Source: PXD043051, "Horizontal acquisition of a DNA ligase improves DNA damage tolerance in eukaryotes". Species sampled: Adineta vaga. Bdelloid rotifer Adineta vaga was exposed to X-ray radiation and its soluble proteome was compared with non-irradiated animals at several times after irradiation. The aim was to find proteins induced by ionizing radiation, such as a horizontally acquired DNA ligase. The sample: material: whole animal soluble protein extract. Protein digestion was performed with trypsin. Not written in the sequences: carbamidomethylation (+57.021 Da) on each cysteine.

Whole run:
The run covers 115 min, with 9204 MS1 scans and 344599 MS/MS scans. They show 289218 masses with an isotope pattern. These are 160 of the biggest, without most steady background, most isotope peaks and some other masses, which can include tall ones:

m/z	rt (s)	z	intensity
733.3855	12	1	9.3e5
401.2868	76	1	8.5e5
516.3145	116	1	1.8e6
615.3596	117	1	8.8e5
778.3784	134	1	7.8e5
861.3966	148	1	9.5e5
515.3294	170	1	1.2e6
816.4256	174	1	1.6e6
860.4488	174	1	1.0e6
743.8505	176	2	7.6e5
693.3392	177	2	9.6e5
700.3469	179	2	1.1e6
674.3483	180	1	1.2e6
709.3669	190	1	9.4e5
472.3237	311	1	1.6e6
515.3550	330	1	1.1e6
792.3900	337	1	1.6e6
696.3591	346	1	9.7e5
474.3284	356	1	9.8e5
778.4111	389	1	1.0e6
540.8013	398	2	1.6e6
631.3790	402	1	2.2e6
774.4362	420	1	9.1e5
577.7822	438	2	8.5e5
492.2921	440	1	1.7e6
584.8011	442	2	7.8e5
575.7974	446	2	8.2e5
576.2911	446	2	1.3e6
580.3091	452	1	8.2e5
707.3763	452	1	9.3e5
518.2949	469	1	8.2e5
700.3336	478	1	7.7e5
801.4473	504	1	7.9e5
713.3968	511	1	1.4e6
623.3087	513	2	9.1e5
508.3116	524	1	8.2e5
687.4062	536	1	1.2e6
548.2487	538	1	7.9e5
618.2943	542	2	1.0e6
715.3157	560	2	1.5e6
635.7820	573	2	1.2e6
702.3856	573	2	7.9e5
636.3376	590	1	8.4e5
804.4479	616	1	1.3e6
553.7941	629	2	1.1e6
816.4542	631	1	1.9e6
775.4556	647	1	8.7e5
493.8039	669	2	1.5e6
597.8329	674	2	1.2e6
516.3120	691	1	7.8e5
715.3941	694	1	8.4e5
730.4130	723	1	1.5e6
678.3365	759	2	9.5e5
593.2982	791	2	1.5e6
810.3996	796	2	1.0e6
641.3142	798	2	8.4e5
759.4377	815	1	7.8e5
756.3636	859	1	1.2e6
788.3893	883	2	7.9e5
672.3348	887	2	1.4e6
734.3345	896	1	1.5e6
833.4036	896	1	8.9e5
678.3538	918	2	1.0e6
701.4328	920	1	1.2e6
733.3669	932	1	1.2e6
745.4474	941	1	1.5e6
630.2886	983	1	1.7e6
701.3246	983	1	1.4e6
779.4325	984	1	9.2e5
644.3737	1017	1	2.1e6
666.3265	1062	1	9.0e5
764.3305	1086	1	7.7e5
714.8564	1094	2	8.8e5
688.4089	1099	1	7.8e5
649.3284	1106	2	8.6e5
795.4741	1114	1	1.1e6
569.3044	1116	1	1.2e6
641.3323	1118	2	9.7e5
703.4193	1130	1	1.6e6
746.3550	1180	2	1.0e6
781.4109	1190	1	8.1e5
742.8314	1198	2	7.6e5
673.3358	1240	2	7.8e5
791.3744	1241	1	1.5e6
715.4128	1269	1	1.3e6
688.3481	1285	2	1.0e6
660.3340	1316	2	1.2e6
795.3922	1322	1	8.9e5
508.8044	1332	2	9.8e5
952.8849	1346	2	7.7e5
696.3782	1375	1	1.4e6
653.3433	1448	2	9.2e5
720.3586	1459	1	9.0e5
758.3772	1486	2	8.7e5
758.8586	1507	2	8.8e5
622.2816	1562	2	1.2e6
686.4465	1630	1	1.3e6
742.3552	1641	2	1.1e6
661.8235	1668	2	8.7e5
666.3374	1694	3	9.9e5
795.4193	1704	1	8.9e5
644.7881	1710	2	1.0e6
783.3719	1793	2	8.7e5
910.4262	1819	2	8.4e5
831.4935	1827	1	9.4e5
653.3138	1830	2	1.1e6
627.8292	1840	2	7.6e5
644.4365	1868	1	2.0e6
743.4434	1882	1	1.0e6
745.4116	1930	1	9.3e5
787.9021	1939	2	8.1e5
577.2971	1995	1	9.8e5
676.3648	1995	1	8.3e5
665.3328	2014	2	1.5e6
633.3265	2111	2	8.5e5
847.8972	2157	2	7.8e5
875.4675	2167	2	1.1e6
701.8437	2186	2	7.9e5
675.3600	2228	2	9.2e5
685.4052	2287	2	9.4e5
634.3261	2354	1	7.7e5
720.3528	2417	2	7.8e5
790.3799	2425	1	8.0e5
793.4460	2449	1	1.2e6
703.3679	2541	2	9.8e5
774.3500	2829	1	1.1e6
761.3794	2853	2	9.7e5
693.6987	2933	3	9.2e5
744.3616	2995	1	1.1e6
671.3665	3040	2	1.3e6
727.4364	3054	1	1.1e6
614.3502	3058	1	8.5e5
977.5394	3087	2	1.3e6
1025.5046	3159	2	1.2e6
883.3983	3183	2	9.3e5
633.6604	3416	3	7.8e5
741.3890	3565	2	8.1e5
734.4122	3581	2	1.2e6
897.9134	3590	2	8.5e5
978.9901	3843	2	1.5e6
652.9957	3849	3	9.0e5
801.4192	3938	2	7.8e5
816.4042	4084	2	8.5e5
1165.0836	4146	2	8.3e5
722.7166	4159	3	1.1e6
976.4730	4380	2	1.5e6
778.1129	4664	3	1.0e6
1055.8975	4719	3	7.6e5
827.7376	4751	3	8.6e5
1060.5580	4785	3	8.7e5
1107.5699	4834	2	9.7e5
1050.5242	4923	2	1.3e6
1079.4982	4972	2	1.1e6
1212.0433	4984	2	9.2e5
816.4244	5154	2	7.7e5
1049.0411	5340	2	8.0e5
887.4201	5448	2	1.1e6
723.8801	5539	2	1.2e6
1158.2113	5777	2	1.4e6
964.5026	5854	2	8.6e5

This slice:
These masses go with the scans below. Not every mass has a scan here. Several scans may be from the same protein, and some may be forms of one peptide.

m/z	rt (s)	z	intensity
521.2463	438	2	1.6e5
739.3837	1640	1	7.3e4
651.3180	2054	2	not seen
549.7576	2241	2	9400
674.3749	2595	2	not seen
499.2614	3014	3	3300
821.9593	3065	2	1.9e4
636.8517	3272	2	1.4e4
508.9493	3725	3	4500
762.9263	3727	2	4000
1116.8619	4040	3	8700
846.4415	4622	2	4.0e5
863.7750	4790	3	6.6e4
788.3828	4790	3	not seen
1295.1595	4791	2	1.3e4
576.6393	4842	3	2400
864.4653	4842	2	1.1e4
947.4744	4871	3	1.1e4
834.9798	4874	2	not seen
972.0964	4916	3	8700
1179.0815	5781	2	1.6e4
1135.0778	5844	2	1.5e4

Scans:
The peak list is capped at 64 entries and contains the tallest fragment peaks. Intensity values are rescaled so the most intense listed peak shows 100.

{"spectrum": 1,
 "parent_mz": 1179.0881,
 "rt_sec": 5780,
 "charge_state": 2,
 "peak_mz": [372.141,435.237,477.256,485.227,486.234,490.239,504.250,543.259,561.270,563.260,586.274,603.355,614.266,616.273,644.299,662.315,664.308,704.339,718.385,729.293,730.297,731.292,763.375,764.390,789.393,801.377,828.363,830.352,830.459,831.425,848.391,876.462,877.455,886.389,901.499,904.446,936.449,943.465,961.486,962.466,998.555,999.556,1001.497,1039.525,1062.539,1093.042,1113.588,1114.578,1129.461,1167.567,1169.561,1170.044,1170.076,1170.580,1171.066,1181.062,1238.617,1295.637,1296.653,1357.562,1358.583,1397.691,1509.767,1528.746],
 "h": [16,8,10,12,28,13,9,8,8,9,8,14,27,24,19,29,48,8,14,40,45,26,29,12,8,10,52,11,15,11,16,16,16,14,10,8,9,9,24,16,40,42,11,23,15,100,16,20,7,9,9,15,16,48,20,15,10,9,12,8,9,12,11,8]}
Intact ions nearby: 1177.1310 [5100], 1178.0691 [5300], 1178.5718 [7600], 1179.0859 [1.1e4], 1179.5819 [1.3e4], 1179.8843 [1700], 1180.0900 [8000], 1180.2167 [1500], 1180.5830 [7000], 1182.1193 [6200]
Match: TAPSFGTWLTGAQYIVTQMER (confident)
Peak identities:
* 486.234 = b5-H2O+
* 504.250 = b5+
* 543.259 = b6-H2O+
* 561.270 = b6+
* 563.260 = y4+
* 644.299 = b7-H2O+
* 662.315 = b7+
* 664.308 = y5+
* 763.375 = y6+
* 848.391 = b8+
* 876.462 = y7+
* 943.465 = b9-H2O+
* 961.486 = b9+
* 1039.525 = y8+
* 1062.539 = b10+
* 1093.042 = y19++
* 1167.567 = y9+
* 1170.076 = precursor-H2O++
* 1170.580 = precursor-NH3++
* 1238.617 = y10+
* 1295.637 = y11+
* 1509.767 = y13+

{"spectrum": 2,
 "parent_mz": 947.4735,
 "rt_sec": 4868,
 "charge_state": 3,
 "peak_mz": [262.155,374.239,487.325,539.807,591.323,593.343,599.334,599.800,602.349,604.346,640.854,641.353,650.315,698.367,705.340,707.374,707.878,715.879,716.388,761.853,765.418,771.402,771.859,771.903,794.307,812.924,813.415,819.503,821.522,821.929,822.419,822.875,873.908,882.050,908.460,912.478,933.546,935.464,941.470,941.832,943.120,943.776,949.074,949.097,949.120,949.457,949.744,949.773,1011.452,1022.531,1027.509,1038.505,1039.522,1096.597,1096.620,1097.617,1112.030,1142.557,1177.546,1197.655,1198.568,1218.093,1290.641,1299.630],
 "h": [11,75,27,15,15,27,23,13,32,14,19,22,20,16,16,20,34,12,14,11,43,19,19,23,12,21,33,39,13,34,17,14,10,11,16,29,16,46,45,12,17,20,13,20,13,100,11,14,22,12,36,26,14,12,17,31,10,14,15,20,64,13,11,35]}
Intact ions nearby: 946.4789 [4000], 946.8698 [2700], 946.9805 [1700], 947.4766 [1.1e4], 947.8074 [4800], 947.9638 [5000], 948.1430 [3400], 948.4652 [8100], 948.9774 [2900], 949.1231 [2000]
Match: LLTQHLLNYTTDQTGNDFYDILNK (confident)
Peak identities:
* 374.239 = y3+
* 487.325 = y4+
* 539.807 = b9-H2O++
* 593.343 = b5+
* 599.334 = b10++
* 599.800 = y10++
* 602.349 = y5+
* 640.854 = b11-H2O++
* 641.353 = b11-NH3++
* 650.315 = y11++
* 698.367 = b12-H2O++
* 705.340 = y12-H2O++
* 707.374 = b12++
* 707.878 = b12++ M+1
* 765.418 = y6+
* 771.402 = b13++
* 771.859 = y13++
* 771.903 = b13++ M+1
* 812.924 = b14-H2O++
* 813.415 = b14-NH3++
* 819.503 = b7+
* 821.929 = b14++
* 912.478 = y7+
* 933.546 = b8+
* 941.470 = precursor-H2O+++
* 1011.452 = y17++
* 1027.509 = y8+
* 1038.505 = b18++
* 1096.620 = b9+
* 1177.546 = b20++
* 1197.655 = b10+
* 1198.568 = y10+
* 1290.641 = b22++
* 1299.630 = y11+

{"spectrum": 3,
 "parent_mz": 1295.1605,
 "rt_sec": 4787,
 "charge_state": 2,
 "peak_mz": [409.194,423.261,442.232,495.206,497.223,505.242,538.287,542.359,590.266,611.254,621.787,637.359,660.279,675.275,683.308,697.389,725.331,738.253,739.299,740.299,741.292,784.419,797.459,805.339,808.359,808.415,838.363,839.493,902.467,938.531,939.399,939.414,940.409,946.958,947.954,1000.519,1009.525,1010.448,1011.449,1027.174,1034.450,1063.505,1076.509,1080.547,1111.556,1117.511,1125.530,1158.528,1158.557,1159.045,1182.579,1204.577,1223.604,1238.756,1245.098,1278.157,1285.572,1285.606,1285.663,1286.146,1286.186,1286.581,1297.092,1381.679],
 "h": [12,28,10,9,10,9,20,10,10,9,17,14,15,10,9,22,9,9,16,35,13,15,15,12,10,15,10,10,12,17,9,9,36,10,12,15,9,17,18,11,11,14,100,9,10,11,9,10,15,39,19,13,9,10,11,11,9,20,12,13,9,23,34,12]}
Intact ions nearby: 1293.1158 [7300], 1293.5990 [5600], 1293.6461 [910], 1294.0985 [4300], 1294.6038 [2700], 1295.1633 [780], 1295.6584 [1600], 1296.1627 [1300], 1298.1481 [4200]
Match: LIIQNDVAALCNAGHQSFVDYLK (probable)
Peak identities:
* 423.261 = y3+
* 538.287 = y4+
* 637.359 = y5+
* 697.389 = b6+
* 784.419 = y6+
* 938.531 = b9+
* 946.958 = y17++
* 1125.530 = y20++
* 1286.146 = precursor-H2O++

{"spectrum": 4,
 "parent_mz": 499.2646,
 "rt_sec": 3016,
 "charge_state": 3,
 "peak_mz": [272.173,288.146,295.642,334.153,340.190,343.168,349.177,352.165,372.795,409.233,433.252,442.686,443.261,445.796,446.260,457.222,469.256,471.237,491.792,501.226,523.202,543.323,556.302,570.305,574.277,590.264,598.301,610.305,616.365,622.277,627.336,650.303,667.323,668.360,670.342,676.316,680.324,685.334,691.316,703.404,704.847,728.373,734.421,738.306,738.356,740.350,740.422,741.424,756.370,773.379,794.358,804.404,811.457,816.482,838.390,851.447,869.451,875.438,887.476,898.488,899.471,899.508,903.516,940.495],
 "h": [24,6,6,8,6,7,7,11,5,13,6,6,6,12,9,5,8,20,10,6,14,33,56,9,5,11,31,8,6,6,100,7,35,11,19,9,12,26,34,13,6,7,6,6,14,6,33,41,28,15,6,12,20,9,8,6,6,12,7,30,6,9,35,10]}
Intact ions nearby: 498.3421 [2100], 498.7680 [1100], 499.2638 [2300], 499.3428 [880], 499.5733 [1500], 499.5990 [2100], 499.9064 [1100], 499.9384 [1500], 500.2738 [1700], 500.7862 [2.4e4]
Match: HVDFVSAIAFHPR (confident)
Peak identities:
* 272.173 = y2+
* 334.153 = b3-H2O+
* 343.168 = b6++
* 352.165 = b3+
* 409.233 = y3+
* 469.256 = int. IAFH
* 556.302 = y4+
* 570.305 = a5+
* 598.301 = b5+
* 610.305 = y5-NH3+
* 627.336 = y5+
* 667.323 = b6-H2O+
* 685.334 = b6+
* 728.373 = a7+
* 738.356 = b7-H2O+
* 740.422 = y6+
* 756.370 = b7+
* 811.457 = y7+
* 851.447 = b8-H2O+
* 869.451 = b8+
* 898.488 = y8+
* 940.495 = b9+

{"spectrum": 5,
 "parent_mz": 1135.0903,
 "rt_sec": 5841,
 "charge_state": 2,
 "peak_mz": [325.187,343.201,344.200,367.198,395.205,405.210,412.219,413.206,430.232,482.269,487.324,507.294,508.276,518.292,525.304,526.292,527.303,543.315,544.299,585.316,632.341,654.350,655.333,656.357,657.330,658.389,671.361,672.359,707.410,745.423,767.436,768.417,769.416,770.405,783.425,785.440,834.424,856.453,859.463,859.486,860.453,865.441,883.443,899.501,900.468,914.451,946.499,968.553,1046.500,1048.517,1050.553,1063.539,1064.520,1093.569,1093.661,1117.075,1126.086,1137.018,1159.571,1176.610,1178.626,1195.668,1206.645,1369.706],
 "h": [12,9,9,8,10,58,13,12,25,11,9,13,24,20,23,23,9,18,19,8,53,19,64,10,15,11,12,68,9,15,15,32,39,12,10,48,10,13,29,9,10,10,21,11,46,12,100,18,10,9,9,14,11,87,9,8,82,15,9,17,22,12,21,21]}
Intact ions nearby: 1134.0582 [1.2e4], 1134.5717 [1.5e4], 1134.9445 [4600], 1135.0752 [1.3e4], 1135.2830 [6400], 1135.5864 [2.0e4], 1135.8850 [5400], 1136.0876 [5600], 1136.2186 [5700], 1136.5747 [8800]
Match: QTLSLELDYIFSNLNLTER (confident)
Peak identities:
* 325.187 = b3-H2O+
* 343.201 = b3+
* 405.210 = y3+
* 412.219 = b4-H2O+
* 413.206 = b4-NH3+
* 430.232 = b4+
* 518.292 = y4+
* 525.304 = b5-H2O+
* 526.292 = b5-NH3+
* 543.315 = b5+
* 632.341 = y5+
* 654.350 = b6-H2O+
* 655.333 = b6-NH3+
* 672.359 = b6+
* 745.423 = y6+
* 767.436 = b7-H2O+
* 768.417 = b7-NH3+
* 785.440 = b7+
* 859.463 = y7+
* 883.443 = b8-NH3+
* 900.468 = b8+
* 946.499 = y8+
* 1046.500 = b9-NH3+
* 1063.539 = b9+
* 1093.569 = y9+
* 1126.086 = precursor-H2O++
* 1159.571 = b10-NH3+
* 1176.610 = b10+
* 1206.645 = y10+
* 1369.706 = y11+

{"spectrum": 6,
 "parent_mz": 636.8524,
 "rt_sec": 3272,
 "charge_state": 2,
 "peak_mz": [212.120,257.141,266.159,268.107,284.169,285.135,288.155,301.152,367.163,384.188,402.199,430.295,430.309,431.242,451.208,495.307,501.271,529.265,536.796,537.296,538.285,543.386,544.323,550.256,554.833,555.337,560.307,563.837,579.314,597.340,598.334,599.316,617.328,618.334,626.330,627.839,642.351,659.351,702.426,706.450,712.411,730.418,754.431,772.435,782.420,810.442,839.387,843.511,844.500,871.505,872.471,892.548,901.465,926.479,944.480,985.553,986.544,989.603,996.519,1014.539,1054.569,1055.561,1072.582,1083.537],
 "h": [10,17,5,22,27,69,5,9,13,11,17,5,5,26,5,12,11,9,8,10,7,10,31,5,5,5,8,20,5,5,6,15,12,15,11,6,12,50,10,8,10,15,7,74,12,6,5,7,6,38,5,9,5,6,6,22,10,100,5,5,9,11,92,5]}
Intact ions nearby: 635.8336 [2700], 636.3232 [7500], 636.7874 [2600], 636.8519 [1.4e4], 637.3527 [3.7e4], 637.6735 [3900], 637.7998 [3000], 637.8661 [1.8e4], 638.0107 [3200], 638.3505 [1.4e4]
Match: TVSNVIDLFHK (confident)
Peak identities:
* 284.169 = y2+
* 288.155 = b3+
* 301.152 = int. VSN
* 384.188 = b4-H2O+
* 402.199 = b4+
* 431.242 = y3+
* 501.271 = b5+
* 536.796 = y9++
* 537.296 = y9++ M+1
* 544.323 = y4+
* 627.839 = precursor-H2O++
* 659.351 = y5+
* 754.431 = y6-H2O+
* 772.435 = y6+
* 871.505 = y7+
* 985.553 = y8+
* 1054.569 = y9-H2O+
* 1055.561 = y9-NH3+
* 1072.582 = y9+
Apparently also in the isolation window: FHPSVYLGIIK, 2+, precursor 637.37. Ions: b2+ 285.135, y5+ 543.386, y6+ 706.450, y8+ 892.548, y9+ 989.603, b9+ 1014.539

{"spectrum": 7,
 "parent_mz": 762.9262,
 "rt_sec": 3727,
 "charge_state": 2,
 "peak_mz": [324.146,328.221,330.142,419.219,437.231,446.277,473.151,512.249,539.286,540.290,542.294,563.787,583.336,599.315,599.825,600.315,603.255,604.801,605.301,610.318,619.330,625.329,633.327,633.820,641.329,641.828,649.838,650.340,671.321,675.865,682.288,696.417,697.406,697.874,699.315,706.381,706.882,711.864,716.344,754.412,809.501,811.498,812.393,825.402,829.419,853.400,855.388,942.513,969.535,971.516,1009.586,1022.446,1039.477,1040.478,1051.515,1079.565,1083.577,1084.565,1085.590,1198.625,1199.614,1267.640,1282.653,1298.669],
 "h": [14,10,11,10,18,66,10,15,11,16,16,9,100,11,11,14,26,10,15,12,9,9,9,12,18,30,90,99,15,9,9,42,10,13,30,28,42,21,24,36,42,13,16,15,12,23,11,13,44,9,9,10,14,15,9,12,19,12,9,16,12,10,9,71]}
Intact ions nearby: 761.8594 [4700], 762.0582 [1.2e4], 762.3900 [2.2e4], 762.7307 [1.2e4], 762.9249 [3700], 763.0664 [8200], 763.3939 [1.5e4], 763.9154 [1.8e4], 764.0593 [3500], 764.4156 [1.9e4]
Match: LITNNCLLHWIK (confident)
Peak identities:
* 324.146 = int. HW
* 328.221 = b3+
* 330.142 = int. TNN
* 437.231 = int. LHW
* 446.277 = y3+
* 539.286 = b5-NH3+
* 540.290 = b9++
* 542.294 = y8++
* 583.336 = y4+
* 599.315 = y9++
* 633.327 = b10++
* 641.329 = y10-NH3++
* 649.838 = y10++
* 650.340 = y10++ M+1
* 696.417 = y5+
* 697.874 = y11-NH3++
* 699.315 = b6-NH3+
* 706.381 = y11++
* 706.882 = y11++ M+1
* 716.344 = b6+
* 754.412 = precursor-NH3++
* 809.501 = y6+
* 812.393 = b7-NH3+
* 829.419 = b7+
* 942.513 = b8+
* 969.535 = y7+
* 1079.565 = b9+
* 1083.577 = y8+
* 1298.669 = y10+

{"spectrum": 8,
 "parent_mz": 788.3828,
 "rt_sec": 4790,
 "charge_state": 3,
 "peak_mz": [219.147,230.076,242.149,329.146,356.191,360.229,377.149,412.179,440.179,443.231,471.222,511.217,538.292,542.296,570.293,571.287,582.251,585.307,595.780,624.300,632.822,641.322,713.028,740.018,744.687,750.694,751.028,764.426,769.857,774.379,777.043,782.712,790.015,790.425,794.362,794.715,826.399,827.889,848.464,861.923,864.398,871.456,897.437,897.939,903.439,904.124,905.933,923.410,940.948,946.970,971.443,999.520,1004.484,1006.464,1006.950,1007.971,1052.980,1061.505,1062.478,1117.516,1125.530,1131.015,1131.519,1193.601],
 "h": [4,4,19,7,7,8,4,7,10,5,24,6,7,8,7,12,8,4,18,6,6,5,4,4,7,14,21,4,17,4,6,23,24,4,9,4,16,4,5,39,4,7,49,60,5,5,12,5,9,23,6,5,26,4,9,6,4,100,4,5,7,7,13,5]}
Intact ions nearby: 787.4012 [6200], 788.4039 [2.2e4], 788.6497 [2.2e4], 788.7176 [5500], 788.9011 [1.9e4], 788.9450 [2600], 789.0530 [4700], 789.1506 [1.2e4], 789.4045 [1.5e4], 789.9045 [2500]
Against scan 3, this peptide measures about 226.18 Da lighter. The peaks in common include scan 3's y4+, y17++ and y20++.
Match: IQNDVAALCNAGHQSFVDYLK (confident)
Peak identities:
* 230.076 = int. ND
* 242.149 = b2+
* 329.146 = int. NDV
* 356.191 = b3+
* 471.222 = b4+
* 538.292 = y4+
* 542.296 = a5+
* 570.293 = b5+
* 624.300 = b6-NH3+
* 632.822 = y11++
* 641.322 = b6+
* 750.694 = y20+++
* 751.028 = y20+++ M+1
* 769.857 = y13++
* 782.712 = precursor-NH3+++
* 826.399 = y14++
* 861.923 = y15++
* 871.456 = y7+
* 897.437 = y16++
* 897.939 = y16++ M+1
* 946.970 = y17++
* 999.520 = y8+
* 1004.484 = y18++
* 1052.980 = y19-NH3++
* 1061.505 = y19++
* 1125.530 = y20++
* 1193.601 = y10+

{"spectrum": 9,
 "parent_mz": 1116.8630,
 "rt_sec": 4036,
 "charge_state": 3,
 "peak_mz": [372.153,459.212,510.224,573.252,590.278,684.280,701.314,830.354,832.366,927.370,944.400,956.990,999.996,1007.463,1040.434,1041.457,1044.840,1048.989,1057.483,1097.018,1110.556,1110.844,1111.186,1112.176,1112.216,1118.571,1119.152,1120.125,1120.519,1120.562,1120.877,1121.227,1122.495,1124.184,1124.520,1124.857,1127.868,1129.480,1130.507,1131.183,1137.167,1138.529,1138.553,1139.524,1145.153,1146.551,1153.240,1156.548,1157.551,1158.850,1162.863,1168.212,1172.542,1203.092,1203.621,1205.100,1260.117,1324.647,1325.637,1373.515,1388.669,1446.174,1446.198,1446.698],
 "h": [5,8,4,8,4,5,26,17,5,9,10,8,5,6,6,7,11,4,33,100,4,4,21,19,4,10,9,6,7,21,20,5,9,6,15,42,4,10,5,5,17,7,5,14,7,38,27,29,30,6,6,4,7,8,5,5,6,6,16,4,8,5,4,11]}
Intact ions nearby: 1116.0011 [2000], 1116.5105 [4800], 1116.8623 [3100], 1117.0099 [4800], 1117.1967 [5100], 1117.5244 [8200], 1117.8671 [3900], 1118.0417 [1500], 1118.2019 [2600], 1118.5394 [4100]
Match: SELENQENIVPDYSLSQSTLMDHSQLSQR (probable)
Peak identities:
* 372.153 = int. ENQ
* 459.212 = b4+
* 573.252 = b5+
* 684.280 = b6-NH3+
* 701.314 = b6+
* 830.354 = b7+
* 927.370 = b8-NH3+
* 944.400 = b8+
* 1044.840 = y27+++
* 1057.483 = b9+
* 1097.018 = y19++
* 1111.186 = precursor-NH3+++
* 1138.529 = b10-H2O+
* 1139.524 = b10-NH3+
* 1146.551 = y20++
* 1156.548 = b10+
* 1157.551 = b10+ M+1
* 1203.092 = y21++
* 1260.117 = y22++
* 1324.647 = y23++
* 1388.669 = y24++

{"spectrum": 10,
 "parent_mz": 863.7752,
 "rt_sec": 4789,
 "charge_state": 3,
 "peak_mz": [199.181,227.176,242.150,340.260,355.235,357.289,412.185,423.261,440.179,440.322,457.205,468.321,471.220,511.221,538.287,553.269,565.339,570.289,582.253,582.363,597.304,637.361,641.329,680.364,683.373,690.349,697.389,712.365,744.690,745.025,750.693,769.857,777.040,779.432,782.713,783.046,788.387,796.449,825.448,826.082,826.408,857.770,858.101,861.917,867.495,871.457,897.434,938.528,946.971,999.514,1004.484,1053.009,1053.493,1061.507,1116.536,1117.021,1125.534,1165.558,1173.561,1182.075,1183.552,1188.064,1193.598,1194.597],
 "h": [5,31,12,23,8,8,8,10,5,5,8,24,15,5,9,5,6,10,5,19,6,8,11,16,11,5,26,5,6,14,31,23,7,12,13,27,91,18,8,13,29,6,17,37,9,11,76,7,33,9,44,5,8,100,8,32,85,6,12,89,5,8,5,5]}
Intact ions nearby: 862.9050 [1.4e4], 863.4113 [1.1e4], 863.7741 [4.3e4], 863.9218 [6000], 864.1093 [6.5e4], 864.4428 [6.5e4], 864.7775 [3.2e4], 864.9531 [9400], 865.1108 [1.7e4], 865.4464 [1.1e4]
Same neutral mass as scan 3, in a different charge state and at about the same time. Recurring here: scan 3's b6+, b9+, y3+, y4+, y5+, y17++ and y20++.
Match: LIIQNDVAALCNAGHQSFVDYLK (confident)
Peak identities:
* 199.181 = a2+
* 227.176 = b2+
* 242.150 = int. IQ
* 340.260 = b3+
* 355.235 = int. IIQ
* 423.261 = y3+
* 440.322 = a4+
* 457.205 = int. QNDV
* 468.321 = b4+
* 471.220 = int. IQND
* 538.287 = y4+
* 565.339 = b5-NH3+
* 582.363 = b5+
* 597.304 = y10++
* 637.361 = y5+
* 680.364 = b6-NH3+
* 697.389 = b6+
* 750.693 = y20+++
* 769.857 = y13++
* 779.432 = b7-NH3+
* 788.387 = y21+++
* 796.449 = b7+
* 826.082 = y22+++
* 826.408 = y14++
* 857.770 = precursor-H2O+++
* 858.101 = precursor-NH3+++
* 861.917 = y15++
* 867.495 = b8+
* 871.457 = y7+
* 897.434 = y16++
* 938.528 = b9+
* 946.971 = y17++
* 999.514 = y8+
* 1004.484 = y18++
* 1061.507 = y19++
* 1116.536 = y20-H2O++
* 1117.021 = y20-NH3++
* 1125.534 = y20++
* 1165.558 = b21++
* 1173.561 = y21-NH3++
* 1182.075 = y21++
* 1193.598 = y10+
* 1194.597 = y10+ M+1

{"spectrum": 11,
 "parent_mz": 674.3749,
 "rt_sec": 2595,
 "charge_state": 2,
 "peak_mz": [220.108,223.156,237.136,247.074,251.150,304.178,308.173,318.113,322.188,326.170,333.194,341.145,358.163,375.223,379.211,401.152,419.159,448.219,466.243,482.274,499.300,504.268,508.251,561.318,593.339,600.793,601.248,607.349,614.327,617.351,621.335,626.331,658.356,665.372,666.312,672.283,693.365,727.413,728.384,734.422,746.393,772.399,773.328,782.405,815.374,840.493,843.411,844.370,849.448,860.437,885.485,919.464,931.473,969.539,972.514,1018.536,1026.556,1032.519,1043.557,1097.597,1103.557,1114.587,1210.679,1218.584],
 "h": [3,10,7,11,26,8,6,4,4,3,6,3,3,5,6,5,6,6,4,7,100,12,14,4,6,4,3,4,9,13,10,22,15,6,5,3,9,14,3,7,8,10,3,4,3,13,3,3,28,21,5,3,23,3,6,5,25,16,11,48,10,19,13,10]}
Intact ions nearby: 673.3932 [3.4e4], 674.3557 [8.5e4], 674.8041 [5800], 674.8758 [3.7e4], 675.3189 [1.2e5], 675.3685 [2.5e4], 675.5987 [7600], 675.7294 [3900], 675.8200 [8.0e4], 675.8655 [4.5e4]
Match: HLAGELIDPNIR (confident)
Peak identities:
* 223.156 = a2+
* 251.150 = b2+
* 304.178 = b3-H2O+
* 322.188 = b3+
* 326.170 = int. IDP
* 379.211 = b4+
* 482.274 = y4-NH3+
* 499.300 = y4+
* 508.251 = b5+
* 593.339 = a6+
* 614.327 = y5+
* 621.335 = b6+
* 665.372 = precursor-H2O++
* 727.413 = y6+
* 734.422 = b7+
* 840.493 = y7+
* 849.448 = b8+
* 969.539 = y8+
* 1026.556 = y9+
* 1097.597 = y10+
* 1210.679 = y11+
Apparently also in the isolation window: MDATANELEDIK, 2+, precursor 675.32. Ions: b2+ 247.074, b3+ 318.113, y3+ 375.223, b4+ 419.159, y4+ 504.268, y5+ 617.351, y6+ 746.393, y7+ 860.437, y8+ 931.473, y9+ 1032.519, y10+ 1103.557, y11+ 1218.584

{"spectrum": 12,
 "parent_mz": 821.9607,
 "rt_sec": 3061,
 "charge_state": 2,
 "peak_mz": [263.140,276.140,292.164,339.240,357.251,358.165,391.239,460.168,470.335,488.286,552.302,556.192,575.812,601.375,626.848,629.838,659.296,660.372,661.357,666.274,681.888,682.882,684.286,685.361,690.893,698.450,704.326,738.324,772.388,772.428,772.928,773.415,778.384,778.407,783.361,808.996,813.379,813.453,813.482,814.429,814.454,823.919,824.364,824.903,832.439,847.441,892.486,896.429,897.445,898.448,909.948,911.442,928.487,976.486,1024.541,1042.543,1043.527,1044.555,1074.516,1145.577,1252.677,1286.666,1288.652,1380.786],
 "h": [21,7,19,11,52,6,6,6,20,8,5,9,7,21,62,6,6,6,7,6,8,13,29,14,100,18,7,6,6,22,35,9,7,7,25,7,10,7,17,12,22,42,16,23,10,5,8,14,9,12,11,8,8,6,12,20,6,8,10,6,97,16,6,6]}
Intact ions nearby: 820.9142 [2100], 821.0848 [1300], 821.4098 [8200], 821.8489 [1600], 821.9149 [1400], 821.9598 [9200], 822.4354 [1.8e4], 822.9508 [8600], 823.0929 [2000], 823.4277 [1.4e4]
Match: VYKPLNDDEVLPLK (confident)
Peak identities:
* 263.140 = b2+
* 339.240 = y3-H2O+
* 357.251 = y3+
* 391.239 = b3+
* 470.335 = y4+
* 488.286 = b4+
* 601.375 = b5+
* 626.848 = y11++
* 681.888 = y12-H2O++
* 684.286 = int. PLNDDE
* 690.893 = y12++
* 698.450 = y6+
* 772.428 = y13++
* 772.928 = y13++ M+1
* 813.453 = precursor-NH3++
* 813.482 = y7+
* 1024.541 = y9-H2O+
* 1042.543 = y9+
* 1074.516 = b9+
* 1252.677 = y11+
* 1286.666 = b11+
* 1380.786 = y12+

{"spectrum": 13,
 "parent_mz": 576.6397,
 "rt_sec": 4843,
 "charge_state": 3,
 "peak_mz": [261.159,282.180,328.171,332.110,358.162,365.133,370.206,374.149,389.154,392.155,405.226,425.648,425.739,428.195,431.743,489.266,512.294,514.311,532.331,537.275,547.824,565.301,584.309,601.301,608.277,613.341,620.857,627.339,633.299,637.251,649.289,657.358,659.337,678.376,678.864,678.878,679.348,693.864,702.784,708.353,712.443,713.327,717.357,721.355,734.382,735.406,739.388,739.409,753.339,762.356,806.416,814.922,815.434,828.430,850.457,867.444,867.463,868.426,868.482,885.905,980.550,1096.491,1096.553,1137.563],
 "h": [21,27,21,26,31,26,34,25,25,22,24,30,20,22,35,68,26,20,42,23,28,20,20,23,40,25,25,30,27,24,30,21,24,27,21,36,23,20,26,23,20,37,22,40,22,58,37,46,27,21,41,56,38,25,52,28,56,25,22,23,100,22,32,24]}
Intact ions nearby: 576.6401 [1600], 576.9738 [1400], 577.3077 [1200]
Match: VCIDFLLQHINDIK (probable)
Peak identities:
* 370.206 = y6++
* 489.266 = y4+
* 620.857 = y10++
* 678.376 = y11++
* 678.878 = y11++ M+1
* 739.409 = y6+
* 806.416 = y13-NH3++
* 814.922 = y13++
* 850.457 = y7-NH3+
* 867.463 = y7+
* 980.550 = y8+

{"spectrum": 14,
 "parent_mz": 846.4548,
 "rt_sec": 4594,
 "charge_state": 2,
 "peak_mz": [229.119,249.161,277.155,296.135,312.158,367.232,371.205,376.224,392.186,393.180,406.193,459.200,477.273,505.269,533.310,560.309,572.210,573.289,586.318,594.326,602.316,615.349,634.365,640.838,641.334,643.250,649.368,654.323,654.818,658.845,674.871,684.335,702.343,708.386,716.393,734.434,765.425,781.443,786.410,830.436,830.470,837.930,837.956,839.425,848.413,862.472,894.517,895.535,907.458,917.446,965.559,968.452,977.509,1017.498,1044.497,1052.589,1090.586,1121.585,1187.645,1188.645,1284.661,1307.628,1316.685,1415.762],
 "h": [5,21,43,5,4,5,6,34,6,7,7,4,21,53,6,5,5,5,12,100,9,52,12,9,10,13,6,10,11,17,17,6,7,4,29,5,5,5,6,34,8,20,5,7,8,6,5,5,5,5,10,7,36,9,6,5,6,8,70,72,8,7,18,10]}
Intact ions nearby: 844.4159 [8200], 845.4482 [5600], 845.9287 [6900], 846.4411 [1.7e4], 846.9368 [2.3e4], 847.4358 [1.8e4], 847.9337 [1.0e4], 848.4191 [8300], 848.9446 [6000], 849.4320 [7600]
Match: YLVEPLFNTPTLER (confident)
Peak identities:
* 229.119 = int. VE
* 249.161 = a2+
* 277.155 = b2+
* 376.224 = b3+
* 477.273 = a4+
* 505.269 = b4+
* 594.326 = y10++
* 602.316 = b5+
* 615.349 = y5+
* 658.845 = y11++
* 708.386 = y12++
* 716.393 = y6+
* 830.436 = y7+
* 837.930 = precursor-NH3++
* 862.472 = b7+
* 977.509 = y8+
* 1090.586 = y9+
* 1187.645 = y10+
* 1188.645 = y10+ M+1
* 1316.685 = y11+
* 1415.762 = y12+

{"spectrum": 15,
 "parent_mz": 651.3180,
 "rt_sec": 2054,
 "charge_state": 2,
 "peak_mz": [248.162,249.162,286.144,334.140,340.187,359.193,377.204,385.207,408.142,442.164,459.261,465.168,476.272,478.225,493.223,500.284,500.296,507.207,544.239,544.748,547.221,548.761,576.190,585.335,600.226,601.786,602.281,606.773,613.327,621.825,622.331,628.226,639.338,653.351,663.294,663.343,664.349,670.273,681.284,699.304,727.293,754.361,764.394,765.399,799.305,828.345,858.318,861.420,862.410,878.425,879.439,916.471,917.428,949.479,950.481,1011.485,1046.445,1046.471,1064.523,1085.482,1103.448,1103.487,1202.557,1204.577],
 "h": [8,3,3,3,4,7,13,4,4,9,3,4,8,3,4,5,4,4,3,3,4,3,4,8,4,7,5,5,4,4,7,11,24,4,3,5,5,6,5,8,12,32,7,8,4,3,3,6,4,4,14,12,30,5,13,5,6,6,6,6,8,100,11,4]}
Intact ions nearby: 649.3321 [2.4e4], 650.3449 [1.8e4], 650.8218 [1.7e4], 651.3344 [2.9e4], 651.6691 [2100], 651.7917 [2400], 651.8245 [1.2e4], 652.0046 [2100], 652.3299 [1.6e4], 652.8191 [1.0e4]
Match: VVGEYDYVETK (confident)
Peak identities:
* 248.162 = y2+
* 359.193 = y3-H2O+
* 377.204 = y3+
* 385.207 = b4+
* 408.142 = int. EYD
* 442.164 = int. YDY
* 476.272 = y4+
* 507.207 = int. DYVE
* 601.786 = y10++
* 639.338 = y5+
* 663.294 = b6+
* 754.361 = y6+
* 917.428 = y7+
* 1046.471 = y8+
* 1085.482 = y9-H2O+
* 1103.487 = y9+
* 1202.557 = y10+

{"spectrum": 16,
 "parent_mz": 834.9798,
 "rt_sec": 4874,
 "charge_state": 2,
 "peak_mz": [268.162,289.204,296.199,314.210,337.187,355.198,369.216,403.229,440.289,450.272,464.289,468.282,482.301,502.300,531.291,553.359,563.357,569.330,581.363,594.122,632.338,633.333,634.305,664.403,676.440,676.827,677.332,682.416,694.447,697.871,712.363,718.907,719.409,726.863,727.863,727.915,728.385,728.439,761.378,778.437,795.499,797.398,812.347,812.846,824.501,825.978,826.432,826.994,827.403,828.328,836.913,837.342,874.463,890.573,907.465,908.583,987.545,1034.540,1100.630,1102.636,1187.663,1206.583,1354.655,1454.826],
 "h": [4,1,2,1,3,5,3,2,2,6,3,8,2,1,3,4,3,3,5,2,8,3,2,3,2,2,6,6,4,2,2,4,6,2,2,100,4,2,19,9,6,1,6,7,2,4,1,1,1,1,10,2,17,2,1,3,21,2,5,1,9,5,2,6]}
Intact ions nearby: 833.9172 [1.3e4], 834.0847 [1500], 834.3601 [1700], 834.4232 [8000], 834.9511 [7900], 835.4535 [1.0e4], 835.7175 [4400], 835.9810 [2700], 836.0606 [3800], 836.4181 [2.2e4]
Match: ITPGLSILLETNIER (confident)
Peak identities:
* 296.199 = int. LSI-H2O
* 314.210 = int. LSI
* 355.198 = int. PGLS
* 369.216 = b4+
* 464.289 = b5-H2O+
* 468.282 = int. PGLSI
* 482.301 = b5+
* 531.291 = y4+
* 569.330 = b6+
* 581.363 = int. PGLSIL
* 632.338 = y5+
* 664.403 = b7-H2O+
* 682.416 = b7+
* 718.907 = y13-H2O++
* 719.409 = y13-NH3++
* 727.915 = y13++
* 761.378 = y6+
* 778.437 = y14++
* 795.499 = b8+
* 825.978 = precursor-H2O++
* 874.463 = y7+
* 890.573 = b9-H2O+
* 908.583 = b9+
* 987.545 = y8+
* 1100.630 = y9+
* 1187.663 = y10+
* 1454.826 = y13+

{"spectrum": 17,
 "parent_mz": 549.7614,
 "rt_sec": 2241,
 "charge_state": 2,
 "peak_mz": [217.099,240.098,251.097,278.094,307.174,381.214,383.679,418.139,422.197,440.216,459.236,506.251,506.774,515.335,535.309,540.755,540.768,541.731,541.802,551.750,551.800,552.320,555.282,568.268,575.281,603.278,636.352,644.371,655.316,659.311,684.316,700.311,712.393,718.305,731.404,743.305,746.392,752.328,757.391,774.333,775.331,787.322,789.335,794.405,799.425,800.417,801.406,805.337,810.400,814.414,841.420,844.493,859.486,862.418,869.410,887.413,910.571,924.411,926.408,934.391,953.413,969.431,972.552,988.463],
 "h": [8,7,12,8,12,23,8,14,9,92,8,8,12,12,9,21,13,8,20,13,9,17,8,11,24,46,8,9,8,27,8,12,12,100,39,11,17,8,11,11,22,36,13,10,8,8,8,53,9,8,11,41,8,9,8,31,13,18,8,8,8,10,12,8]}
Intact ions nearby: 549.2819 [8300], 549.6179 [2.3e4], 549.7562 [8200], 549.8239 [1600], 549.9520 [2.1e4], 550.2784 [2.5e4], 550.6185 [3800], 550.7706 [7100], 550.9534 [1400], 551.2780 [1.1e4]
Match: QT(-h2o)IDYDSFK (likely)
Peak identities:
* 307.174 = b3-H2O+
* 381.214 = y3+
* 440.216 = b4+
* 540.755 = precursor-H2O++
* 575.281 = a5+
* 603.278 = b5+
* 659.311 = y5+
* 718.305 = b6+
* 774.333 = y6+
* 787.322 = b7-H2O+
* 805.337 = b7+
* 869.410 = y7-H2O+
* 887.413 = y7+
* 934.391 = b8-H2O+

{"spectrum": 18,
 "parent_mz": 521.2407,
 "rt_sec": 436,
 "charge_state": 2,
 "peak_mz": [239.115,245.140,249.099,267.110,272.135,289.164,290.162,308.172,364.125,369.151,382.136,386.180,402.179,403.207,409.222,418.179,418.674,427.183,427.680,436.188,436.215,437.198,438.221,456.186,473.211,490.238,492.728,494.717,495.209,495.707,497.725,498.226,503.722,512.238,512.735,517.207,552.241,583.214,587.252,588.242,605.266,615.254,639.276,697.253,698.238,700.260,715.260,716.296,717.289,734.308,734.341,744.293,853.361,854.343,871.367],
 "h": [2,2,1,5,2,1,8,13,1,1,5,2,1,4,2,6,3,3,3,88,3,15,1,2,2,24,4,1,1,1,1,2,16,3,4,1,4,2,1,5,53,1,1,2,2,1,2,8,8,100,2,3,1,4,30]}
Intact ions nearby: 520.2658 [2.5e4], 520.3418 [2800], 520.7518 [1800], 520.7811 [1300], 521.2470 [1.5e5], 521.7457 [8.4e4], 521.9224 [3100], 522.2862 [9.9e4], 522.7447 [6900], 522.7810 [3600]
Match: not identified

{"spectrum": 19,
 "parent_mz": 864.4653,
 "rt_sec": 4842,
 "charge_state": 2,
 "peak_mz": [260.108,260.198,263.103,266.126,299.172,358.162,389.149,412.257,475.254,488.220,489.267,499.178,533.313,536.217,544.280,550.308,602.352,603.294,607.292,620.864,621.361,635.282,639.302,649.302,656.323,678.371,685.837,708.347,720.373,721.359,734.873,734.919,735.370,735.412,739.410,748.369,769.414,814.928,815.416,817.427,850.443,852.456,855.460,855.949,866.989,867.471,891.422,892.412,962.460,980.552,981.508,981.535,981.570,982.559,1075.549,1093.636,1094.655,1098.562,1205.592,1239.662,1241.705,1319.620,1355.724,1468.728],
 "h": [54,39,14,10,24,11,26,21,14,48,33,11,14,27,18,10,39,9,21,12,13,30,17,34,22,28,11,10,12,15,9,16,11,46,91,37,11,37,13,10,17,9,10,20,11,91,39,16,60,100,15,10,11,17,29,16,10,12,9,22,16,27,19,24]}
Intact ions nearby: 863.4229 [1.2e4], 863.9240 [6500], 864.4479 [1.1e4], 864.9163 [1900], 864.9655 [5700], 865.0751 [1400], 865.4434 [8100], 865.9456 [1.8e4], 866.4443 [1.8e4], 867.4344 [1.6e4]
Same neutral mass as scan 13, in a different charge state and at about the same time. The peaks in common include that scan's y4+, y6+, y7+, y8+, y10++, y11++ and y13++.
Match: VCIDFLLQHINDIK (confident)
Peak identities:
* 260.108 = b2+
* 260.198 = y2+
* 263.103 = int. DF
* 266.126 = int. QH
* 389.149 = int. CID
* 488.220 = b4+
* 489.267 = y4+
* 536.217 = int. CIDF
* 602.352 = y5+
* 607.292 = a5+
* 620.864 = y10++
* 621.361 = y10++ M+1
* 635.282 = b5+
* 678.371 = y11++
* 720.373 = a6+
* 734.873 = b12++
* 734.919 = y12++
* 735.370 = b12++ M+1
* 739.410 = y6+
* 748.369 = b6+
* 814.928 = y13++
* 850.443 = y7-NH3+
* 855.460 = precursor-H2O++
* 855.949 = precursor-NH3++
* 867.471 = y7+
* 980.552 = y8+
* 1093.636 = y9+
* 1239.662 = b10+
* 1355.724 = y11+
* 1468.728 = b12+

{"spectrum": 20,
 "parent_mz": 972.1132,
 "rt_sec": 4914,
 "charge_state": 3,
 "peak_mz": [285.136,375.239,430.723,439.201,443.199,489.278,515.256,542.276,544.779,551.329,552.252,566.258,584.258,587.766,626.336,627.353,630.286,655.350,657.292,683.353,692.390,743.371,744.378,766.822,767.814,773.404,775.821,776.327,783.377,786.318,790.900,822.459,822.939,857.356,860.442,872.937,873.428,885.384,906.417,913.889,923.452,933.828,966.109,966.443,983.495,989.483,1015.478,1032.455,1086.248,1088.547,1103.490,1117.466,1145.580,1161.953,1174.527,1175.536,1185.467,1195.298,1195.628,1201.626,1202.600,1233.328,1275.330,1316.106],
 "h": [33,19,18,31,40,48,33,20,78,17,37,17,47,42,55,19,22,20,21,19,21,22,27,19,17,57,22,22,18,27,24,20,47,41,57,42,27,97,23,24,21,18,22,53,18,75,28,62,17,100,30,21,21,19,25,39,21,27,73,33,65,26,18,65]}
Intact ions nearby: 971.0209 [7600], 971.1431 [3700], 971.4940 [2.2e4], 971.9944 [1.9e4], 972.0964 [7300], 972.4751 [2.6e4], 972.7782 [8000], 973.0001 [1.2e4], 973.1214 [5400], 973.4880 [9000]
Match: HFNNASDVFAACSEYIVESFHNVTR (confident)
Peak identities:
* 285.136 = b2+
* 375.239 = y3+
* 430.723 = y7++
* 443.199 = b8++
* 489.278 = y4+
* 544.779 = y9++
* 552.252 = b10++
* 584.258 = b5+
* 587.766 = b11++
* 626.336 = y5+
* 766.822 = b14-H2O++
* 773.404 = y6+
* 775.821 = b14++
* 776.327 = b14++ M+1
* 786.318 = b7+
* 790.900 = y13++
* 857.356 = b15++
* 860.442 = y7+
* 885.384 = b8+
* 906.417 = y15++
* 913.889 = b16++
* 966.109 = precursor-H2O+++
* 966.443 = precursor-NH3+++
* 989.483 = y8+
* 1015.478 = y17++
* 1032.455 = b9+
* 1088.547 = y9+
* 1103.490 = b10+
* 1174.527 = b11+
* 1201.626 = y10+

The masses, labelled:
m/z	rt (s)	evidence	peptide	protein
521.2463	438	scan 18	unassigned	-
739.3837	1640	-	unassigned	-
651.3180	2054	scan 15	VVGEYDYVETK	Puromycin-sensitive aminopeptidase (A0A814LHA1)
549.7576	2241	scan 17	QT(-h2o)IDYDSFK (uncertain)	JmjC domain-containing protein (A0A815WP66), if the peptide is right
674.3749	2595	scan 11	HLAGELIDPNIR	Puromycin-sensitive aminopeptidase (A0A814LHA1)
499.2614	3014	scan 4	HVDFVSAIAFHPR	Puromycin-sensitive aminopeptidase (A0A814LHA1)
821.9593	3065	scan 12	VYKPLNDDEVLPLK	JmjC domain-containing protein (A0A815WP66)
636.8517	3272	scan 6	TVSNVIDLFHK	JmjC domain-containing protein (A0A815WP66)
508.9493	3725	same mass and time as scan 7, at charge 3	LITNNCLLHWIK	JmjC domain-containing protein (A0A815WP66)
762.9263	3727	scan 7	LITNNCLLHWIK	JmjC domain-containing protein (A0A815WP66)
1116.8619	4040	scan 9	SELENQENIVPDYSLSQSTLMDHSQLSQR	a variant or close relative of JmjC domain-containing protein (A0A815WP66)
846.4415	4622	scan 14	YLVEPLFNTPTLER	JmjC domain-containing protein (A0A815WP66)
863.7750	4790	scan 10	LIIQNDVAALCNAGHQSFVDYLK	Puromycin-sensitive aminopeptidase (A0A814LHA1)
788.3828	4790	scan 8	IQNDVAALCNAGHQSFVDYLK	Puromycin-sensitive aminopeptidase (A0A814LHA1)
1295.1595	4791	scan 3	LIIQNDVAALCNAGHQSFVDYLK	Puromycin-sensitive aminopeptidase (A0A814LHA1)
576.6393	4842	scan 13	VCIDFLLQHINDIK	a variant or close relative of JmjC domain-containing protein (A0A815WP66)
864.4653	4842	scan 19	VCIDFLLQHINDIK	a variant or close relative of JmjC domain-containing protein (A0A815WP66)
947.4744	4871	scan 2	LLTQHLLNYTTDQTGNDFYDILNK	a variant or close relative of JmjC domain-containing protein (A0A815WP66)
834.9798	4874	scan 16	ITPGLSILLETNIER	JmjC domain-containing protein (A0A815WP66)
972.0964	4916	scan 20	HFNNASDVFAACSEYIVESFHNVTR	JmjC domain-containing protein (A0A815WP66)
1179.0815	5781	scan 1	TAPSFGTWLTGAQYIVTQMER	JmjC domain-containing protein (A0A815WP66)
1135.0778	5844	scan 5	QTLSLELDYIFSNLNLTER	JmjC domain-containing protein (A0A815WP66)

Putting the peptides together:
- Scans 1, 2, 5, 6, 7, 9, 12, 13, 14, 16, 19 and 20: 11 peptides of JmjC domain-containing protein (XAT740_LOCUS42945, A0A815WP66, Adineta ricciae) or of its close relatives. Scan 17 may belong here too.
- Scans 3, 4, 8, 10, 11 and 15: 5 peptides of Puromycin-sensitive aminopeptidase (EDS130_LOCUS18111, A0A814LHA1, Adineta ricciae). These scans cover residues 208-218, 575-597, 691-702 and 1409-1421 of its 2008 residues.